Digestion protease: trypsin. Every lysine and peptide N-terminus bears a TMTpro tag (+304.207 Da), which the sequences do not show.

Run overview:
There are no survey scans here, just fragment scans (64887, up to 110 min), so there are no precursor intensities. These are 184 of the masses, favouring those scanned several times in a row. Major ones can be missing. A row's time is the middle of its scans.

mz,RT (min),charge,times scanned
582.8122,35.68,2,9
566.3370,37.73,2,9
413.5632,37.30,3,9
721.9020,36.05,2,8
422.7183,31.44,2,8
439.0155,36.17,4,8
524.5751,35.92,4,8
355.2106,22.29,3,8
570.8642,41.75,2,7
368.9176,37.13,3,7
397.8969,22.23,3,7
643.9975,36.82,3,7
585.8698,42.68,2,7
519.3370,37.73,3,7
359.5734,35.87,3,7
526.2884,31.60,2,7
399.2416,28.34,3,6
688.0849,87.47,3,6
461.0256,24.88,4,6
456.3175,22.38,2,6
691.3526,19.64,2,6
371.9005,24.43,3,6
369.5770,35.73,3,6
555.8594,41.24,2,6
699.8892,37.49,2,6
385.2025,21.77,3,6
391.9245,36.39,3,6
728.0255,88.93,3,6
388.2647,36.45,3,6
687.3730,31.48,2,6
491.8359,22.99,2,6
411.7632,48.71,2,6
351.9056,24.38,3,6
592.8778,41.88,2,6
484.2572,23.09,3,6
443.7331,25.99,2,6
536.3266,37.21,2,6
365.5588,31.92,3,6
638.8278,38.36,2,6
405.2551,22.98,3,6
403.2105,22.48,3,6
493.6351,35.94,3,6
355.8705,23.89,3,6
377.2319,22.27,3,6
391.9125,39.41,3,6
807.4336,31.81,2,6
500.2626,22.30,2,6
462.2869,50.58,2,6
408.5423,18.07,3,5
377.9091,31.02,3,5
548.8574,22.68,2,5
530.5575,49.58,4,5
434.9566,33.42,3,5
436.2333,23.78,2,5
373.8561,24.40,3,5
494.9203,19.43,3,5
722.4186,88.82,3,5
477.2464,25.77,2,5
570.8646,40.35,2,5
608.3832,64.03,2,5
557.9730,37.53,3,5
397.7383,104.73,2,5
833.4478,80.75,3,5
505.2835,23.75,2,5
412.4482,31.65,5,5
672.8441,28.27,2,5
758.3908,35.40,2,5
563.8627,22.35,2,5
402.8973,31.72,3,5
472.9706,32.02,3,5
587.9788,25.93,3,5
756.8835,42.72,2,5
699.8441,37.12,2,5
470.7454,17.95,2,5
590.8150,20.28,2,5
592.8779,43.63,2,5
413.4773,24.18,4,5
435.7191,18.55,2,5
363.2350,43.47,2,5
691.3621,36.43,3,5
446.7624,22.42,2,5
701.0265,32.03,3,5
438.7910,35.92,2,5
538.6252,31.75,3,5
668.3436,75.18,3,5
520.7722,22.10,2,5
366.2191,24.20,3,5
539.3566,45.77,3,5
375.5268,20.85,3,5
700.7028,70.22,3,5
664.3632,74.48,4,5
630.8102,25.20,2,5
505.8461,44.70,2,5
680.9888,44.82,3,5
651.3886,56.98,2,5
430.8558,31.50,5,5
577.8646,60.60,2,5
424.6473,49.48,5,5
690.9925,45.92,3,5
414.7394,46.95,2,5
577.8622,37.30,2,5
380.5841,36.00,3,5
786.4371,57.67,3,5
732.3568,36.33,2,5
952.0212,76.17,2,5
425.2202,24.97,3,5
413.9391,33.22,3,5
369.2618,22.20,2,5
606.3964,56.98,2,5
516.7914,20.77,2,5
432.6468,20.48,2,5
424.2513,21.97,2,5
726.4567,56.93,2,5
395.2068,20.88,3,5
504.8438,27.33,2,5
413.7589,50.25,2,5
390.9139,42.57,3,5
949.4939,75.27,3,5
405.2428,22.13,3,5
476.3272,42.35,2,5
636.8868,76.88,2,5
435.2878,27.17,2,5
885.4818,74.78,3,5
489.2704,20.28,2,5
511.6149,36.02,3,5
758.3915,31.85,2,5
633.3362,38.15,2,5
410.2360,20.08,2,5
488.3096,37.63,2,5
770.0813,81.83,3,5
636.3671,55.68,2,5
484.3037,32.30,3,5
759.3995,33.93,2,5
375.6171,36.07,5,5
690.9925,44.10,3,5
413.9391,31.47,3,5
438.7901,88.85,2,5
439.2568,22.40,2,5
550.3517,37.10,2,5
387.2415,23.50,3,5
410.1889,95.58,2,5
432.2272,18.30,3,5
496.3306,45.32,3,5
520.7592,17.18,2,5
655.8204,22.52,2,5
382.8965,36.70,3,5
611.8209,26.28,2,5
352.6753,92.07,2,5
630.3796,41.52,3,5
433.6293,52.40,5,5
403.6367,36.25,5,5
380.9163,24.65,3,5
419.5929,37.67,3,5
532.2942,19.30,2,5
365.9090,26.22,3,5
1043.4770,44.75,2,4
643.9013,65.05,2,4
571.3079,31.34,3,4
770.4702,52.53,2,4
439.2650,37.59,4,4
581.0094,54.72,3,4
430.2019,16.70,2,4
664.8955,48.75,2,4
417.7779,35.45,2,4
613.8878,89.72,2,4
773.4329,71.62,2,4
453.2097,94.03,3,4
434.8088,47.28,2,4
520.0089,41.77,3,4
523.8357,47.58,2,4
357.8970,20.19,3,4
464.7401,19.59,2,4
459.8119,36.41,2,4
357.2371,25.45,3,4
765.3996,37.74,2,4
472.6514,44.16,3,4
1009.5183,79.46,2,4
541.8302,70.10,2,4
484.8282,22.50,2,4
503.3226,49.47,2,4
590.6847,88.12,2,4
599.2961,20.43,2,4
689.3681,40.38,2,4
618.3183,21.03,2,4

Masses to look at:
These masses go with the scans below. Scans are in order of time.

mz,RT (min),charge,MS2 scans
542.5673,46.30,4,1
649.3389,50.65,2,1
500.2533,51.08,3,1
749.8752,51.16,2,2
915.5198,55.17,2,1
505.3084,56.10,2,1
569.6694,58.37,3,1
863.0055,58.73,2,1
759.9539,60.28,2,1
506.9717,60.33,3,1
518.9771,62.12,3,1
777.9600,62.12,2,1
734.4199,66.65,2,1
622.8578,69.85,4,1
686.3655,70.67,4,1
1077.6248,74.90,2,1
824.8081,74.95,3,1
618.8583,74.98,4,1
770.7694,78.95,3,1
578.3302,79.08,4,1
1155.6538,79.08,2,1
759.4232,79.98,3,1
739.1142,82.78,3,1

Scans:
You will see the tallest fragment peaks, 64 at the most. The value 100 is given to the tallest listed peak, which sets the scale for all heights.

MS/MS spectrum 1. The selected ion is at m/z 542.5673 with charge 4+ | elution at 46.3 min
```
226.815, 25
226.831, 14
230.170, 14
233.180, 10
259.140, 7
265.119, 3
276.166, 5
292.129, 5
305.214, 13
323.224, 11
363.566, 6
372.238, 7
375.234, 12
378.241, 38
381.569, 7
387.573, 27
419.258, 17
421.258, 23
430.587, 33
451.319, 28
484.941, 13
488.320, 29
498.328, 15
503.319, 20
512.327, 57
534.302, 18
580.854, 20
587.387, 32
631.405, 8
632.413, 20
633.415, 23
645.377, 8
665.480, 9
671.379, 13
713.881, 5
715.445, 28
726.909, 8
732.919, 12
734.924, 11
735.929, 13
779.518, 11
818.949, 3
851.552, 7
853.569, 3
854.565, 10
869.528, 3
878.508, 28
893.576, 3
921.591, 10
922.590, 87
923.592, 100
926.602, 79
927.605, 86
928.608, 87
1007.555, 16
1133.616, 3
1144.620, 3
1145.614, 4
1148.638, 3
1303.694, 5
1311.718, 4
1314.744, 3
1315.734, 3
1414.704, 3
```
Fragment ions:
259.140  y2-NH3
276.166  y2
305.214  tag ion
375.234  y3
387.573  b5+++
430.587  b6+++
484.941  b7+++
488.320  y4
503.319  b4-H2O++
512.327  b4++
580.854  b5++
587.387  y5
645.377  b6++
715.445  y6
726.909  b7++
878.508  y7
922.590  b3
923.592  b3 isotope
1007.555  y8
1144.620  y9
1145.614  y9 isotope
Peptide: KQGTHEYQVLVTR [99%]

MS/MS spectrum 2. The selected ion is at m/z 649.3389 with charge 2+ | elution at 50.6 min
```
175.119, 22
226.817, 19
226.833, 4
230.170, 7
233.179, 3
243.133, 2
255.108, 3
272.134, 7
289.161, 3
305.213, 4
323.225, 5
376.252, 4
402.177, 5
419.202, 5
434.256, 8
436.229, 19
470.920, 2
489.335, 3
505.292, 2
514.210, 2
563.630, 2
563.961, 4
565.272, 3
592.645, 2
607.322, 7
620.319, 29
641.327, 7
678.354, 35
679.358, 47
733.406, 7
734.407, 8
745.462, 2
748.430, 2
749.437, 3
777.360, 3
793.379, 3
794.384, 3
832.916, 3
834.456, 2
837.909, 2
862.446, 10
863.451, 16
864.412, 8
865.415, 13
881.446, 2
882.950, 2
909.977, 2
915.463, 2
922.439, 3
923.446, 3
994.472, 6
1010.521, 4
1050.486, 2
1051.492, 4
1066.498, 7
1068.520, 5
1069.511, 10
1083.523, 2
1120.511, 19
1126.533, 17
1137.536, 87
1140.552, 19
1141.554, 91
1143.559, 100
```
Fragment ions:
175.119  y1
272.134  y2-NH3
289.161  y2
305.213  tag ion
419.202  y3-NH3
434.256  b1
436.229  y3
505.292  b2
565.272  y4
620.319  b3
678.354  y5
733.406  b4
793.379  y6
794.384  y6 isotope
834.456  a5
862.446  b5
864.412  y7
Peptide: EADIEFNR [99%]

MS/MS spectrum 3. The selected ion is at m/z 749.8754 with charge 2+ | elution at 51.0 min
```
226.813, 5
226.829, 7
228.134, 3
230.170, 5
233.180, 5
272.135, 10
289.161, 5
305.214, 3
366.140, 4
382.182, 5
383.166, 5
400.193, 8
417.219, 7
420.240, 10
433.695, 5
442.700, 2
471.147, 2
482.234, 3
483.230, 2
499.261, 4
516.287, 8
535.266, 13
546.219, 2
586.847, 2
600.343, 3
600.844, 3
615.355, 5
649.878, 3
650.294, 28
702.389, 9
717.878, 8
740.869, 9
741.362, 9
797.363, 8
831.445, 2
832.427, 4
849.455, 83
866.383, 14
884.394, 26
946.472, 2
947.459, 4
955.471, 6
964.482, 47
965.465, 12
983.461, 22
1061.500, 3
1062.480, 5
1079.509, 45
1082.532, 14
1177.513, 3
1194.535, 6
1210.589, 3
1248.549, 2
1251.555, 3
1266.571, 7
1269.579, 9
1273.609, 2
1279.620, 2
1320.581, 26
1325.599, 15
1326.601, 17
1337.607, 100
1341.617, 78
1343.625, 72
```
Fragment ions:
228.134  int VQ
272.135  y2-NH3
289.161  y2
305.214  tag ion
400.193  y3-NH3
417.219  y3
420.240  b1
499.261  y4-NH3
516.287  y4
535.266  b2
615.355  y5
650.294  b3
702.389  y6
740.869  parent-H2O++
741.362  parent-NH3++
797.363  b4
831.445  y7-H2O
832.427  y7-NH3
849.455  y7
866.383  b5-H2O
884.394  b5
946.472  y8-H2O
947.459  y8-NH3
955.471  a6
964.482  y8
983.461  b6
1061.500  y9-H2O
1062.480  y9-NH3
1079.509  y9
1082.532  b7
1210.589  b8
Peptide: DDDFSVVQNR [99%]

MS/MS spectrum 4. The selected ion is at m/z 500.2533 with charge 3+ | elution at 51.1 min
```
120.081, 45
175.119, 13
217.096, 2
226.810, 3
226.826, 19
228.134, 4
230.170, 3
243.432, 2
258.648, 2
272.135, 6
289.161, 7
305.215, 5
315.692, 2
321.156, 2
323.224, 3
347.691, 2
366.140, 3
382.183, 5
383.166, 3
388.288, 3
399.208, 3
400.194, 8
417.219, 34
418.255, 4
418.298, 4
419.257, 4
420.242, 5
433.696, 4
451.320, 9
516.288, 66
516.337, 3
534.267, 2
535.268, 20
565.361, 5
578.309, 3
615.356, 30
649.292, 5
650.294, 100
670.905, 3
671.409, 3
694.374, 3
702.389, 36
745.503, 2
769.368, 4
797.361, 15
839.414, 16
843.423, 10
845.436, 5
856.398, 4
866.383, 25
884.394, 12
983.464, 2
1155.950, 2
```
The same neutral mass as scan 3, at another charge and at about the same time. The peaks in common include that scan's b4, b5, b6, y2, y3, y4, y5 and y6.
Fragment ions:
120.081  immonium F
175.119  y1
228.134  int VQ
258.648  y4++
272.135  y2-NH3
289.161  y2
305.215  tag ion
399.208  y3-H2O
400.194  y3-NH3
417.219  y3
420.242  b1
516.288  y4
535.268  b2
615.356  y5
650.294  b3
702.389  y6
769.368  a4
797.361  b4
856.398  a5
866.383  b5-H2O
884.394  b5
983.464  b6
Peptide: DDDFSVVQNR [99%]

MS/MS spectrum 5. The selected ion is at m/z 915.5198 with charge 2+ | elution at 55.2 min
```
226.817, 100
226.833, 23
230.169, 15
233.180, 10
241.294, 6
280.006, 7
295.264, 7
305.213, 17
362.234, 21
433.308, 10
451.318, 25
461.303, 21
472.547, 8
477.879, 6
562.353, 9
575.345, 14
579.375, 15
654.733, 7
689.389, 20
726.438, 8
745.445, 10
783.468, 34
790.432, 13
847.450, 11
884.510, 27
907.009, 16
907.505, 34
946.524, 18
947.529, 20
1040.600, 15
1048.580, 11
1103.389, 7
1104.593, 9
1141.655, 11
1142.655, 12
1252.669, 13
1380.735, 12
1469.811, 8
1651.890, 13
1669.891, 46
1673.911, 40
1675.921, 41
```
Fragment ions:
305.213  tag ion
362.234  b1
433.308  a2
451.318  y1
461.303  b2
562.353  y2-NH3
575.345  b3
579.375  y2
689.389  b4
726.438  y3
783.468  y4
790.432  b5
847.450  b6
884.510  y5
907.009  parent-NH3++
907.505  parent-NH3++ isotope
946.524  b7
947.529  b7 isotope
1040.600  y7
1104.593  b9
1141.655  y8
1142.655  y8 isotope
Peptide: GVNNTGVTGFQK [99%]

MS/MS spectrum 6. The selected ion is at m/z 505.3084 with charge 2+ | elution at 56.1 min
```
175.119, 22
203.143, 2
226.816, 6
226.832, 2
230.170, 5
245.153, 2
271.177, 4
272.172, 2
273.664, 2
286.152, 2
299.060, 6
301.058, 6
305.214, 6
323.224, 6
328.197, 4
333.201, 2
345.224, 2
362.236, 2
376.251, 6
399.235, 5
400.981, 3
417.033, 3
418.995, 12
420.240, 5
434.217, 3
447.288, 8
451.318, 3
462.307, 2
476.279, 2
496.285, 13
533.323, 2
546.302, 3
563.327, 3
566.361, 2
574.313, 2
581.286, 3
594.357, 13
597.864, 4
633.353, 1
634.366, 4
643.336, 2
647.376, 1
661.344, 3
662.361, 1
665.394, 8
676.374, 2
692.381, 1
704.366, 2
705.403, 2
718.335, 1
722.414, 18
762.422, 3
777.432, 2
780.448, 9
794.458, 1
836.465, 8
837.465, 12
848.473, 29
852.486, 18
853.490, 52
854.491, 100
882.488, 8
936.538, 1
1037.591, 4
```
Fragment ions:
175.119  y1
271.177  y2-NH3
305.214  tag ion
328.197  y3-NH3
345.224  y3
376.251  b1
399.235  y4-NH3
447.288  b2
546.302  y5-NH3
563.327  y5
566.361  a3
594.357  b3
634.366  y6
647.376  b4-H2O
665.394  b4
722.414  b5
Peptide: AAFAGLR [99%]

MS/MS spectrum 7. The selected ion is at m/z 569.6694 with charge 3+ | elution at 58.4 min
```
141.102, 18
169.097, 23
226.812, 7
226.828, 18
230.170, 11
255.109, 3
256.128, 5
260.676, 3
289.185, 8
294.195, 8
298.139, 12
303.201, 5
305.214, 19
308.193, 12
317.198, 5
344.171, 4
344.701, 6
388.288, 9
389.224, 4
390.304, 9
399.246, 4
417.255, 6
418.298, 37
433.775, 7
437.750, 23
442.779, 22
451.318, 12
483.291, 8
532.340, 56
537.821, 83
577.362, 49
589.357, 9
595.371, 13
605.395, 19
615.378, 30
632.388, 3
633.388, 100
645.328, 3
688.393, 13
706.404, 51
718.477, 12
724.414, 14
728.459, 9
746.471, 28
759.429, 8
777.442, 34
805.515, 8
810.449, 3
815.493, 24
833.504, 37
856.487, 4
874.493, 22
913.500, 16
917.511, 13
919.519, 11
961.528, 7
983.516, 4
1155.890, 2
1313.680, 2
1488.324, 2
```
Fragment ions: no ion series assigned
Peptide: not identified

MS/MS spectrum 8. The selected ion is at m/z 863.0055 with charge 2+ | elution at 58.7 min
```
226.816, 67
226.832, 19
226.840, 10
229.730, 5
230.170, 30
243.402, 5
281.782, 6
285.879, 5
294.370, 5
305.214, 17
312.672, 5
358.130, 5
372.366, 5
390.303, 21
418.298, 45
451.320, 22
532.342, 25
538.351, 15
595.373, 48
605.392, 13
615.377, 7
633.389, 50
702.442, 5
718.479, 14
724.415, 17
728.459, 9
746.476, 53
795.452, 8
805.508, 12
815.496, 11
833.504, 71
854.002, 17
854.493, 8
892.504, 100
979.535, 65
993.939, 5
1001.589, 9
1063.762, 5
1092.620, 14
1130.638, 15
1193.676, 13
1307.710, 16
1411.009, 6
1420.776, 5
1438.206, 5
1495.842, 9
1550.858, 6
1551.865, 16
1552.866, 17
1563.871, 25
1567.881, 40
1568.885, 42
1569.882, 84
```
Fragment ions:
305.214  tag ion
390.303  a1
418.298  b1
451.320  y1
532.342  b2
538.351  y2
595.373  y3
605.392  a3
615.377  b3-H2O
633.389  b3
718.479  a4
724.415  y4
728.459  b4-H2O
746.476  b4
795.452  y5
805.508  a5
815.496  b5-H2O
833.504  b5
854.002  parent-H2O++
854.493  parent-NH3++
892.504  y6
979.535  y7
1001.589  b7
1092.620  y8
1130.638  b8
1193.676  y9
1307.710  y10
Peptide: LNTLSPAEGSK [99%]

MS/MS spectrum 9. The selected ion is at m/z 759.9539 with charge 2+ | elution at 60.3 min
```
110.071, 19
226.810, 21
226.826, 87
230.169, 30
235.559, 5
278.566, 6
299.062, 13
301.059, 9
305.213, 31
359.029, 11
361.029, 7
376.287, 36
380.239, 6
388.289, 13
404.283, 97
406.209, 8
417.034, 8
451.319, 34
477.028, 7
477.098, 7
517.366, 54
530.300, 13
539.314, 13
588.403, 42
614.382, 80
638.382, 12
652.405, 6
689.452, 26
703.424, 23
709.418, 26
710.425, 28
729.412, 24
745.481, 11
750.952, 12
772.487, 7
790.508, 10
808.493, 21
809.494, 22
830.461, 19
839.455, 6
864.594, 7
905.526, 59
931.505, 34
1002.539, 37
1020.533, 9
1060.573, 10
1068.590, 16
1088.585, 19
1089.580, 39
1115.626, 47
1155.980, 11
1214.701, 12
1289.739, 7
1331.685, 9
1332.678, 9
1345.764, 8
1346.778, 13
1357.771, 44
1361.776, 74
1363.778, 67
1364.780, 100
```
Fragment ions:
305.213  tag ion
376.287  a1
404.283  b1
451.319  y1
517.366  b2
588.403  b3
614.382  y2
689.452  b4
729.412  y3
750.952  parent-H2O++
772.487  b5-H2O
830.461  y4
905.526  b6
931.505  y5
1002.539  y6
1068.590  b7
1115.626  y7
Peptide: VLATTDYK [99%]
Apparently also in the isolation window: SFVAVHNQPGLYVGQQAR [z=3] - b2 539.314, b3 638.382, b4 709.418, b5 808.493, y10 1088.585

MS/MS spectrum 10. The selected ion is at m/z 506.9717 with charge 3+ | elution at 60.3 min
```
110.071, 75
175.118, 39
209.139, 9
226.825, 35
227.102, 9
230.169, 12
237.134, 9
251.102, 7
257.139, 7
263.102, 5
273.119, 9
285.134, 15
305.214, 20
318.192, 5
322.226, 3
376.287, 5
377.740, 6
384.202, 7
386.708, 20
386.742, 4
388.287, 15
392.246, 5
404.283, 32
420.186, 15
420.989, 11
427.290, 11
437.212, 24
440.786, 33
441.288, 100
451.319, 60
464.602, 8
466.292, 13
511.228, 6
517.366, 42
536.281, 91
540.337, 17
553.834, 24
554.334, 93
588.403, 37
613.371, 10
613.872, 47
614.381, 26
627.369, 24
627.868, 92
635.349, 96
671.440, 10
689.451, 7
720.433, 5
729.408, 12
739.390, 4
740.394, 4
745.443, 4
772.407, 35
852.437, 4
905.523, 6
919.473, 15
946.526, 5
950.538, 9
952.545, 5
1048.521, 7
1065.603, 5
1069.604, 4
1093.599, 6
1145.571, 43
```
The same neutral mass as scan 9, in a different charge state and at about the same time. Recurring here: scan 9's b1, b2, b3, b4, b6, y1, y2 and y3.
Fragment ions:
305.214  tag ion
376.287  a1
404.283  b1
451.319  y1
517.366  b2
588.403  b3
614.381  y2
671.440  b4-H2O
689.451  b4
729.408  y3
905.523  b6
Peptide: VLATTDYK [99%]
Apparently also in the isolation window: SGKPEFHVVFDR [z=4] - y1 175.118, y3 437.212, y4 536.281, y5 635.349, y6 772.407, y7 919.473, y8 1048.521, y9 1145.571

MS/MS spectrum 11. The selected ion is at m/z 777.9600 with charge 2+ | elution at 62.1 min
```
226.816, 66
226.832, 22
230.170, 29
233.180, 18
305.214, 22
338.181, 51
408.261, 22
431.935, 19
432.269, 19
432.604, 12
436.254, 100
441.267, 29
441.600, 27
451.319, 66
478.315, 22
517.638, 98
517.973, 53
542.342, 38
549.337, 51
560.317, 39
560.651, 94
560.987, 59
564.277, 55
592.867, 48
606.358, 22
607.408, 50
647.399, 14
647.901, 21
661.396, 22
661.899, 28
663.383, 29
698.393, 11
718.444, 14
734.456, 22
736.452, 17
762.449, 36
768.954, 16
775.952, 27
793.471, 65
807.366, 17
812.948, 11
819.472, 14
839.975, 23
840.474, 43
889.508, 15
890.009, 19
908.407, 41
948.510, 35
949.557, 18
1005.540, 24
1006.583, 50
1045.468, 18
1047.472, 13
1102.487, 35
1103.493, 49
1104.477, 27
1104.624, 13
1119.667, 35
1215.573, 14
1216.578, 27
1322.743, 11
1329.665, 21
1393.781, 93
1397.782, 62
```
Fragment ions:
305.214  tag ion
408.261  a1
436.254  b1
451.319  y1
549.337  b2
606.358  b3
607.408  y3
663.383  b4
718.444  y4-H2O
734.456  a5
736.452  y4
762.449  b5
768.954  parent-H2O++
793.471  y5
819.472  b6
948.510  b7
949.557  y7
1005.540  b8
1006.583  y8
1119.667  y9
Peptide: MIGGVGEGVK [99%]
Apparently also in the isolation window: KFAQTHIDEVIIGHTNEPEYR [z=4] - y2 338.181, y4 564.277, y6 807.366, y7 908.407, y8 1045.468, y9 1102.487, y10 1215.573

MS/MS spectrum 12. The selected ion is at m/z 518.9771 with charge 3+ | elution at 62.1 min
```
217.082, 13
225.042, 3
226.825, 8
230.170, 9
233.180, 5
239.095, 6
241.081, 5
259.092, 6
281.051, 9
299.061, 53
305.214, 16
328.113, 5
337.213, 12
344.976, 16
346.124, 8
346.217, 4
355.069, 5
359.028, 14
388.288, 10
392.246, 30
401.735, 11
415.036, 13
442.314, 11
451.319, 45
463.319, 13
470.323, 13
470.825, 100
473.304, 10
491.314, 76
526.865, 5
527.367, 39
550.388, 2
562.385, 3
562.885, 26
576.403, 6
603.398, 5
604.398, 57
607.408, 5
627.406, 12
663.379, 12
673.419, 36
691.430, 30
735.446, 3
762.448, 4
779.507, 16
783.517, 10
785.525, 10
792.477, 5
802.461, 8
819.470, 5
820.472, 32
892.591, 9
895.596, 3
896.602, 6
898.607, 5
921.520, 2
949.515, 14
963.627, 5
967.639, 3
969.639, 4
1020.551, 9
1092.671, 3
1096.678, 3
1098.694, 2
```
Same neutral mass as scan 11, at another charge and at about the same time. The peaks in common include that scan's b4, b5, b6, y1 and y3.
Fragment ions:
305.214  tag ion
451.319  y1
550.388  y2
607.408  y3
663.379  b4
762.448  b5
819.470  b6
Peptide: MIGGVGEGVK [90%]
Apparently also in the isolation window: SVLSEEALGKK [z=4] - b2 491.314, b3 604.398, b4 691.430, b5 820.472, b6 949.515, b7 1020.551

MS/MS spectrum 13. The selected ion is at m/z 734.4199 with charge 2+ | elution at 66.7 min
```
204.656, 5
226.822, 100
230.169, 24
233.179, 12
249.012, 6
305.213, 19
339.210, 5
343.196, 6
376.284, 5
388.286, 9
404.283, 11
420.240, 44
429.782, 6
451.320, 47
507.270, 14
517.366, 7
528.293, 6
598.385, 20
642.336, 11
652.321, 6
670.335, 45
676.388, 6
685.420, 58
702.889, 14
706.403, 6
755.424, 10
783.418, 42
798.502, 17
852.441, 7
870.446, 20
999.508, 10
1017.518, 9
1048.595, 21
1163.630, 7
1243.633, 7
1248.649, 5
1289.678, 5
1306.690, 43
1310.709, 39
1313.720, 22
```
Fragment ions:
305.213  tag ion
420.240  b1
451.320  y1
507.270  b2
598.385  y2
642.336  a3
652.321  b3-H2O
670.335  b3
685.420  y3
755.424  a4
783.418  b4
798.502  y4
852.441  b5-H2O
870.446  b5
999.508  b6-H2O
1017.518  b6
1048.595  y6
Peptide: DSYISFK [99%]

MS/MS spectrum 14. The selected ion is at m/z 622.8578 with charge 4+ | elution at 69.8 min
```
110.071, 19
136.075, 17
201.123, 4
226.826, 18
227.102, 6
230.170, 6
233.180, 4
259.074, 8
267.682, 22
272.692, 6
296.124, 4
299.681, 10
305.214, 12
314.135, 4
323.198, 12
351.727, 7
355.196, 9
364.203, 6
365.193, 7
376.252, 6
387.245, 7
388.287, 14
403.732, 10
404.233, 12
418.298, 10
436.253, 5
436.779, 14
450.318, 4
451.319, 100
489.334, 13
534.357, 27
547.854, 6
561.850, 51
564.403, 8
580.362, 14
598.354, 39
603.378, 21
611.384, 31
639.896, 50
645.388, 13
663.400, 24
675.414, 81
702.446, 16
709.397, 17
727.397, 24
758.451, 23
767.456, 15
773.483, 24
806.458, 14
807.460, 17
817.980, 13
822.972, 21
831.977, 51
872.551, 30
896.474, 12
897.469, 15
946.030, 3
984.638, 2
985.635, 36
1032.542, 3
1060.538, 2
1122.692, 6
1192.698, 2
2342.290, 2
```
Fragment ions:
110.071  immonium H
267.682  y2-CH4SO++
296.124  int PSE-H2O
299.681  y2++
305.214  tag ion
314.135  int PSE
355.196  y3-H2O++
364.203  y3++
365.193  int HVGA
418.298  b1
451.319  y1
489.334  b2
534.357  y2-CH4SO
561.850  b9++
598.354  y2
603.378  b4
611.384  b10++
639.896  b11++
663.400  y3-CH4SO
675.414  b12++
702.446  b5
727.397  y3
758.451  b14-H2O++
767.456  b14++
773.483  b6
822.972  b15-H2O++
831.977  b15++
872.551  b7
946.030  b17++
985.635  b8
1122.692  b9
Peptide: LAGGVAVIHVGAPSEVEM(+15.99)K [99%]

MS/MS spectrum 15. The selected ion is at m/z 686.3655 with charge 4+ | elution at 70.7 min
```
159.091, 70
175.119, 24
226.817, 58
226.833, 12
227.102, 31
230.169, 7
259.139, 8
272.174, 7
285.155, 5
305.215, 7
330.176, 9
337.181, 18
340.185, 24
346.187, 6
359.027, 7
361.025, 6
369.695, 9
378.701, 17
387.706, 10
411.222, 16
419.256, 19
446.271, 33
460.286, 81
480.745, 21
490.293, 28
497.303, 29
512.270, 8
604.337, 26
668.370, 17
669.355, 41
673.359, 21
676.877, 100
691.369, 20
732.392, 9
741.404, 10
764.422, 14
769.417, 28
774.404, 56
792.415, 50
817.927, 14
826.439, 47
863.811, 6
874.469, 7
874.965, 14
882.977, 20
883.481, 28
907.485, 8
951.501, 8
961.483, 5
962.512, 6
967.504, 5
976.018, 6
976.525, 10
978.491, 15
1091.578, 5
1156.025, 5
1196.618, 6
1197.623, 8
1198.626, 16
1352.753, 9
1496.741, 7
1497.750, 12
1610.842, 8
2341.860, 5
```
Fragment ions:
159.091  immonium W
175.119  y1
285.155  int LNG
305.215  tag ion
419.256  b1
446.271  y4
490.293  b2
497.303  y6++
604.337  b3
668.370  y9-NH3++
673.359  b4-H2O
676.877  y9++
691.369  b4
732.392  y10-NH3++
764.422  a5
769.417  y11++
774.404  b5-H2O
792.415  b5
817.927  y12-NH3++
826.439  y12++
874.469  y13-NH3++
874.965  y13-NH3++ isotope
882.977  y13++
883.481  y13++ isotope
907.485  int PFDKD
967.504  y14-NH3++
976.018  y14++
976.525  y14++ isotope
978.491  b6
1091.578  b7
1196.618  b16-H2O++
1352.753  y9
Peptide: NANSTWLNGQPFDKDLSAR [99%]

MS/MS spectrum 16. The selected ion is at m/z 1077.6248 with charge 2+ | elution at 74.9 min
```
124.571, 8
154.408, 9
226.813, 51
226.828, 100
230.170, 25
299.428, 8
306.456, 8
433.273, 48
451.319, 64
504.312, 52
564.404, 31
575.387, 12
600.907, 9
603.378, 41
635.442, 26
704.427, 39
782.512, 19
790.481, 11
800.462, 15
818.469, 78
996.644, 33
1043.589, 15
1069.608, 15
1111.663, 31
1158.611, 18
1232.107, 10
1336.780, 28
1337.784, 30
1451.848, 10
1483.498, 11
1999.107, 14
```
Fragment ions:
433.273  b1
451.319  y1
504.312  b2
564.404  y2
575.387  a3
603.378  b3
635.442  y3
704.427  b4
782.512  y4
800.462  b5-H2O
818.469  b5
996.644  y6
1043.589  b7
1111.663  y7
1158.611  b8
1336.780  y9
1337.784  y9 isotope
Peptide: QAVTNPQN(+0.98)TLFAIK [99%]

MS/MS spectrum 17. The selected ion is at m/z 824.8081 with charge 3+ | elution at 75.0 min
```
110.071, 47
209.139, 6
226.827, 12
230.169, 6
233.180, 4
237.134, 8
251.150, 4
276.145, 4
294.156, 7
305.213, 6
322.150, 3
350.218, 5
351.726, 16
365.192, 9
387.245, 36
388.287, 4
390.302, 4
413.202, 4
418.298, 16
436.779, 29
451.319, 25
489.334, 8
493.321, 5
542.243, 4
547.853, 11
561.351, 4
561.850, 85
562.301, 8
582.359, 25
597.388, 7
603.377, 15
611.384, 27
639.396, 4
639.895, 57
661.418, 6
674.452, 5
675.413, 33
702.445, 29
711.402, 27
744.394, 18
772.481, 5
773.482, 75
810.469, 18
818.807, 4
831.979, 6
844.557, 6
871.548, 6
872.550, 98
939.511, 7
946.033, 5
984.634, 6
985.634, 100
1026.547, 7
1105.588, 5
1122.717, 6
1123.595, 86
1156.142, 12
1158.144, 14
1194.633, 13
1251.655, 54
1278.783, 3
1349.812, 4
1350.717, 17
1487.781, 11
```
Relative to scan 14, this peptide measures about 16.00 Da lighter. Recurring here: scan 14's b8, b9++, b10++, b11++, b12++, b15++, b17++ and y1. Moved by the same mass: scan 14's y2 to 582.359, y3 to 711.402.
Fragment ions:
110.071  immonium H
209.139  int HV-CO
237.134  int HV
251.150  int IH
294.156  int HVG
305.213  tag ion
350.218  int VIH
365.192  int HVGA
390.302  a1
413.202  int PSEV
418.298  b1
451.319  y1
489.334  b2
542.243  int PSEVE
561.850  b9++
562.301  y7++
582.359  y2
603.377  b4
611.384  b10++
639.895  b11++
674.452  a5
675.413  b12++
702.445  b5
711.402  y3
744.394  y11++
773.482  b6
810.469  y4
818.807  parent-H2O+++
831.979  b15++
844.557  a7
872.550  b7
939.511  y5
946.033  b17++
985.634  b8
1026.547  y6
1105.588  y7-H2O
1123.595  y7
1194.633  y8
1251.655  y9
1278.783  b11
1349.812  b12
1350.717  y10
1487.781  y11
Peptide: LAGGVAVIHVGAPSEVEMK [99%]

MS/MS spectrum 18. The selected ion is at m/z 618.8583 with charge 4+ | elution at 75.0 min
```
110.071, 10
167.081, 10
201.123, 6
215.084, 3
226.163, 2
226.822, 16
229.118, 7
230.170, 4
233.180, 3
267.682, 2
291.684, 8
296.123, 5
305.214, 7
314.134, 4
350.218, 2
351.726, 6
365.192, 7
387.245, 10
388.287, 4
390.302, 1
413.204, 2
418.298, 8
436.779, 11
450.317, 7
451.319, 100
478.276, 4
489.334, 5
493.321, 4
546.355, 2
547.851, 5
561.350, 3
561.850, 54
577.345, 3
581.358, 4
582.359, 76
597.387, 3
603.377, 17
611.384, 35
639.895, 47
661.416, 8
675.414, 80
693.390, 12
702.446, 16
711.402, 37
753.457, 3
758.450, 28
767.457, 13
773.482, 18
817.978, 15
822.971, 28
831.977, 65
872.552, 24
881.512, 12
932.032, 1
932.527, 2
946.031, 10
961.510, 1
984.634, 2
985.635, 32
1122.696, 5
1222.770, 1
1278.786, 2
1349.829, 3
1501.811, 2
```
The same neutral mass as scan 17, in a different charge state and at about the same time. Recurring here: scan 17's b11++, b12, b12++, b15++, b17++, y1, y2 and y3.
Fragment ions:
110.071  immonium H
201.123  int EV-CO
226.163  y1++
229.118  int EV
291.684  y2++
296.123  int PSE-H2O
305.214  tag ion
314.134  int PSE
350.218  int VIH
365.192  int HVGA
390.302  a1
413.204  int PSEV
418.298  b1
451.319  y1
489.334  b2
546.355  b3
561.850  b9++
582.359  y2
603.377  b4
611.384  b10++
639.895  b11++
675.414  b12++
693.390  y3-H2O
702.446  b5
711.402  y3
758.450  b14-H2O++
767.457  b14++
773.482  b6
822.971  b15-H2O++
831.977  b15++
872.552  b7
881.512  b16++
946.031  b17++
985.635  b8
1122.696  b9
1278.786  b11
1349.829  b12
Peptide: LAGGVAVIHVGAPSEVEMK [99%]

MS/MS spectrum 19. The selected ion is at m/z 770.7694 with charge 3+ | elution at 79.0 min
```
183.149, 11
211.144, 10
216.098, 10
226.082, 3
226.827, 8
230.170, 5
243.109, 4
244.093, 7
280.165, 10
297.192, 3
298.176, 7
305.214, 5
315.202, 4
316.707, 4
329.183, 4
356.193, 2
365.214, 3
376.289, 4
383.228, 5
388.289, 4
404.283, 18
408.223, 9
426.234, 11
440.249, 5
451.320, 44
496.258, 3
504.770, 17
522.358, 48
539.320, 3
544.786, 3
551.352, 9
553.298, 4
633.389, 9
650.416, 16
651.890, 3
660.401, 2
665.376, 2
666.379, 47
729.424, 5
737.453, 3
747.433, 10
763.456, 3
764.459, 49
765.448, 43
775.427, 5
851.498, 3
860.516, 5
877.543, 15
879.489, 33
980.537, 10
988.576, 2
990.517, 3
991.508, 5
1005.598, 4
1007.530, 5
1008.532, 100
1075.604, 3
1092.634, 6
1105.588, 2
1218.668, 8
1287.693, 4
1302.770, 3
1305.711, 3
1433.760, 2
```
Fragment ions:
183.149  int PL-CO
211.144  int PL
216.098  int SQ
226.082  int NE-H2O
243.109  int NQ
244.093  int NE
280.165  int PLS-H2O
298.176  int PLS
305.214  tag ion
329.183  int LSQ
356.193  int QIN
376.289  a1
404.283  b1
426.234  int PLSQ
451.320  y1
522.358  y2
539.320  int PLSQI
551.352  b2
633.389  y3-NH3
650.416  y3
651.890  y9++
666.379  b3
737.453  a4
747.433  b4-H2O
764.459  y4
765.448  b4
851.498  a5
860.516  y5-NH3
877.543  y5
879.489  b5
980.537  a6
988.576  y6-NH3
990.517  b6-H2O
991.508  b6-NH3
1005.598  y6
1008.532  b6
1075.604  y7-NH3
1092.634  y7
1105.588  b7
1218.668  b8
1287.693  b9-H2O
1302.770  y9
1305.711  b9
1433.760  b10
Peptide: VFDVNEPLSQINQAK [99%]

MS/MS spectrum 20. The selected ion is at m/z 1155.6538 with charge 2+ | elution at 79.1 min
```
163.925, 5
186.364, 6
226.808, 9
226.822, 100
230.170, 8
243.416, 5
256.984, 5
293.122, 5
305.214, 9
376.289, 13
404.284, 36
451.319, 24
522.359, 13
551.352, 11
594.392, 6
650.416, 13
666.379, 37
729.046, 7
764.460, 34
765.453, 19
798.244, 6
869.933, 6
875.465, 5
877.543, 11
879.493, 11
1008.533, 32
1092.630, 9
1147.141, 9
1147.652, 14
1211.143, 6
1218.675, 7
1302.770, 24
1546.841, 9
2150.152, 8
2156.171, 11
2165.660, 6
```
Same neutral mass as scan 19, in a different charge state and at about the same time. The peaks in common include scan 19's b8, y1, y2, y3, y4, y5, y7 and y9.
Fragment ions:
305.214  tag ion
376.289  a1
404.284  b1
451.319  y1
522.359  y2
551.352  b2
650.416  y3
666.379  b3
764.460  y4
765.453  b4
877.543  y5
879.493  b5
1008.533  b6
1092.630  y7
1147.141  parent-NH3++
1147.652  parent-NH3++ isotope
1218.675  b8
1302.770  y9
1546.841  b11
Peptide: VFDVNEPLSQINQAK [99%]

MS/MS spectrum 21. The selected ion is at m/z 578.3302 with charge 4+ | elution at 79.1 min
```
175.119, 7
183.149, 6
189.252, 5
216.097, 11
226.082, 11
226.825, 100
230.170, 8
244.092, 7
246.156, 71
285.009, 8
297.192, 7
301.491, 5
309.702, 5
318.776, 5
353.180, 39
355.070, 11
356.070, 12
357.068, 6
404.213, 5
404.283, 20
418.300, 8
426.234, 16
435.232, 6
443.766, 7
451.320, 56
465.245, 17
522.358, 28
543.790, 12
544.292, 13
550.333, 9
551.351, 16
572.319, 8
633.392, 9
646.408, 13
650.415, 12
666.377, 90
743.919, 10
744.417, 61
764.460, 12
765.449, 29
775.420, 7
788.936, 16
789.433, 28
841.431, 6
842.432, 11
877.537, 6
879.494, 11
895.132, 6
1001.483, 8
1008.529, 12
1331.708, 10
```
Same neutral mass as scan 20, at another charge and at about the same time. The peaks in common include scan 20's b4, b5, b6, y1, y2, y3, y4 and y5.
Fragment ions:
404.283  b1
426.234  int PLSQ
451.320  y1
522.358  y2
551.351  b2
633.392  y3-NH3
650.415  y3
666.377  b3
764.460  y4
765.449  b4
877.537  y5
879.494  b5
1008.529  b6
Peptide: VFDVNEPLSQINQAK [99%]

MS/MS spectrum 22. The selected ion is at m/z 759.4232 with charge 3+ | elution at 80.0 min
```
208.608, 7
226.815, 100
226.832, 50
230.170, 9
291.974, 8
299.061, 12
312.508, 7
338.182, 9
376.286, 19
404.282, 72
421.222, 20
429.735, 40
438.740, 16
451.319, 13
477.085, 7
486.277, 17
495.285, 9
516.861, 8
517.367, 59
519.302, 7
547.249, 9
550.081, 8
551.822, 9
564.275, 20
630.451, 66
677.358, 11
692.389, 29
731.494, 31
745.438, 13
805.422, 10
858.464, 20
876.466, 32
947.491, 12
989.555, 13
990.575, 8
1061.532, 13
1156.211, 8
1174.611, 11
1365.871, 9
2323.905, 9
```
Fragment ions:
338.182  y2
429.735  y7-H2O++
438.740  y7++
547.249  y4-NH3
564.275  y4
677.358  y5
692.389  b4
805.422  y6
858.464  b6-H2O
876.466  b6
947.491  y8
989.555  b7
1061.532  y9
1174.611  y10
Peptide: ATTNPSLILNAAQIPEYR [99%]

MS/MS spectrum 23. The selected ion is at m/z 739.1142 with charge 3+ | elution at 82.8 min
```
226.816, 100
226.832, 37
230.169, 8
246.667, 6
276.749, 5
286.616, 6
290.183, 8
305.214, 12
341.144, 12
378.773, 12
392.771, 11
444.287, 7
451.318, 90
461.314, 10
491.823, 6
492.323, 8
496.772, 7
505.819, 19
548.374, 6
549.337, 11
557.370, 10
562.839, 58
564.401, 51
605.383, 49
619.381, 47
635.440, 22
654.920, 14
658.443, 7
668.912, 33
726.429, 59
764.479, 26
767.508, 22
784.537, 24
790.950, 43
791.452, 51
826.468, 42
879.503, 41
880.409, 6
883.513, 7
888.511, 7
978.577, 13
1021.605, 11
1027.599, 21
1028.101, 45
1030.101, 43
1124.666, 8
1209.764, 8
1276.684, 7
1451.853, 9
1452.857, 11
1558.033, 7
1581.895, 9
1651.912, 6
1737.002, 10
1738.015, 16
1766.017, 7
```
Fragment ions:
305.214  tag ion
341.144  int PEN
392.771  b4++
451.318  y1
461.314  b1
505.819  b6++
557.370  b2-NH3
562.839  b7++
564.401  y2
619.381  b8++
635.440  y3
668.912  b9++
726.429  b10++
764.479  y4
767.508  b4-NH3
784.537  b4
790.950  b11++
791.452  b11++ isotope
826.468  b12++
879.503  y5
978.577  y6
1124.666  b7
1451.853  b10
1452.857  b10 isotope
1737.002  y13-H2O
1738.015  y13-H2O isotope
Peptide: RLPIPENLVDEAIK [99%]

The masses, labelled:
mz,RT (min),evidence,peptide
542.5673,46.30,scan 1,KQGTHEYQVLVTR
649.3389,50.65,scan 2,EADIEFNR
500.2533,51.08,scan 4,DDDFSVVQNR
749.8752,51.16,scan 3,DDDFSVVQNR
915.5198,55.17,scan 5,GVNNTGVTGFQK
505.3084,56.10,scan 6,AAFAGLR
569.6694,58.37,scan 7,unknown
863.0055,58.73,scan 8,LNTLSPAEGSK
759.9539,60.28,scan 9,VLATTDYK
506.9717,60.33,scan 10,VLATTDYK
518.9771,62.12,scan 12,MIGGVGEGVK
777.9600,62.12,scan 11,MIGGVGEGVK
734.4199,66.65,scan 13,DSYISFK
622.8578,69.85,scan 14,LAGGVAVIHVGAPSEVEM(+15.99)K
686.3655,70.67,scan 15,NANSTWLNGQPFDKDLSAR
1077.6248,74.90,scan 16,QAVTNPQN(+0.98)TLFAIK
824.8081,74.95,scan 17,LAGGVAVIHVGAPSEVEMK
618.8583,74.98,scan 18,LAGGVAVIHVGAPSEVEMK
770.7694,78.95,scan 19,VFDVNEPLSQINQAK
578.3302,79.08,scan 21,VFDVNEPLSQINQAK
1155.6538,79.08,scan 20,VFDVNEPLSQINQAK
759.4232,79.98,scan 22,ATTNPSLILNAAQIPEYR
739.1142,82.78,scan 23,RLPIPENLVDEAIK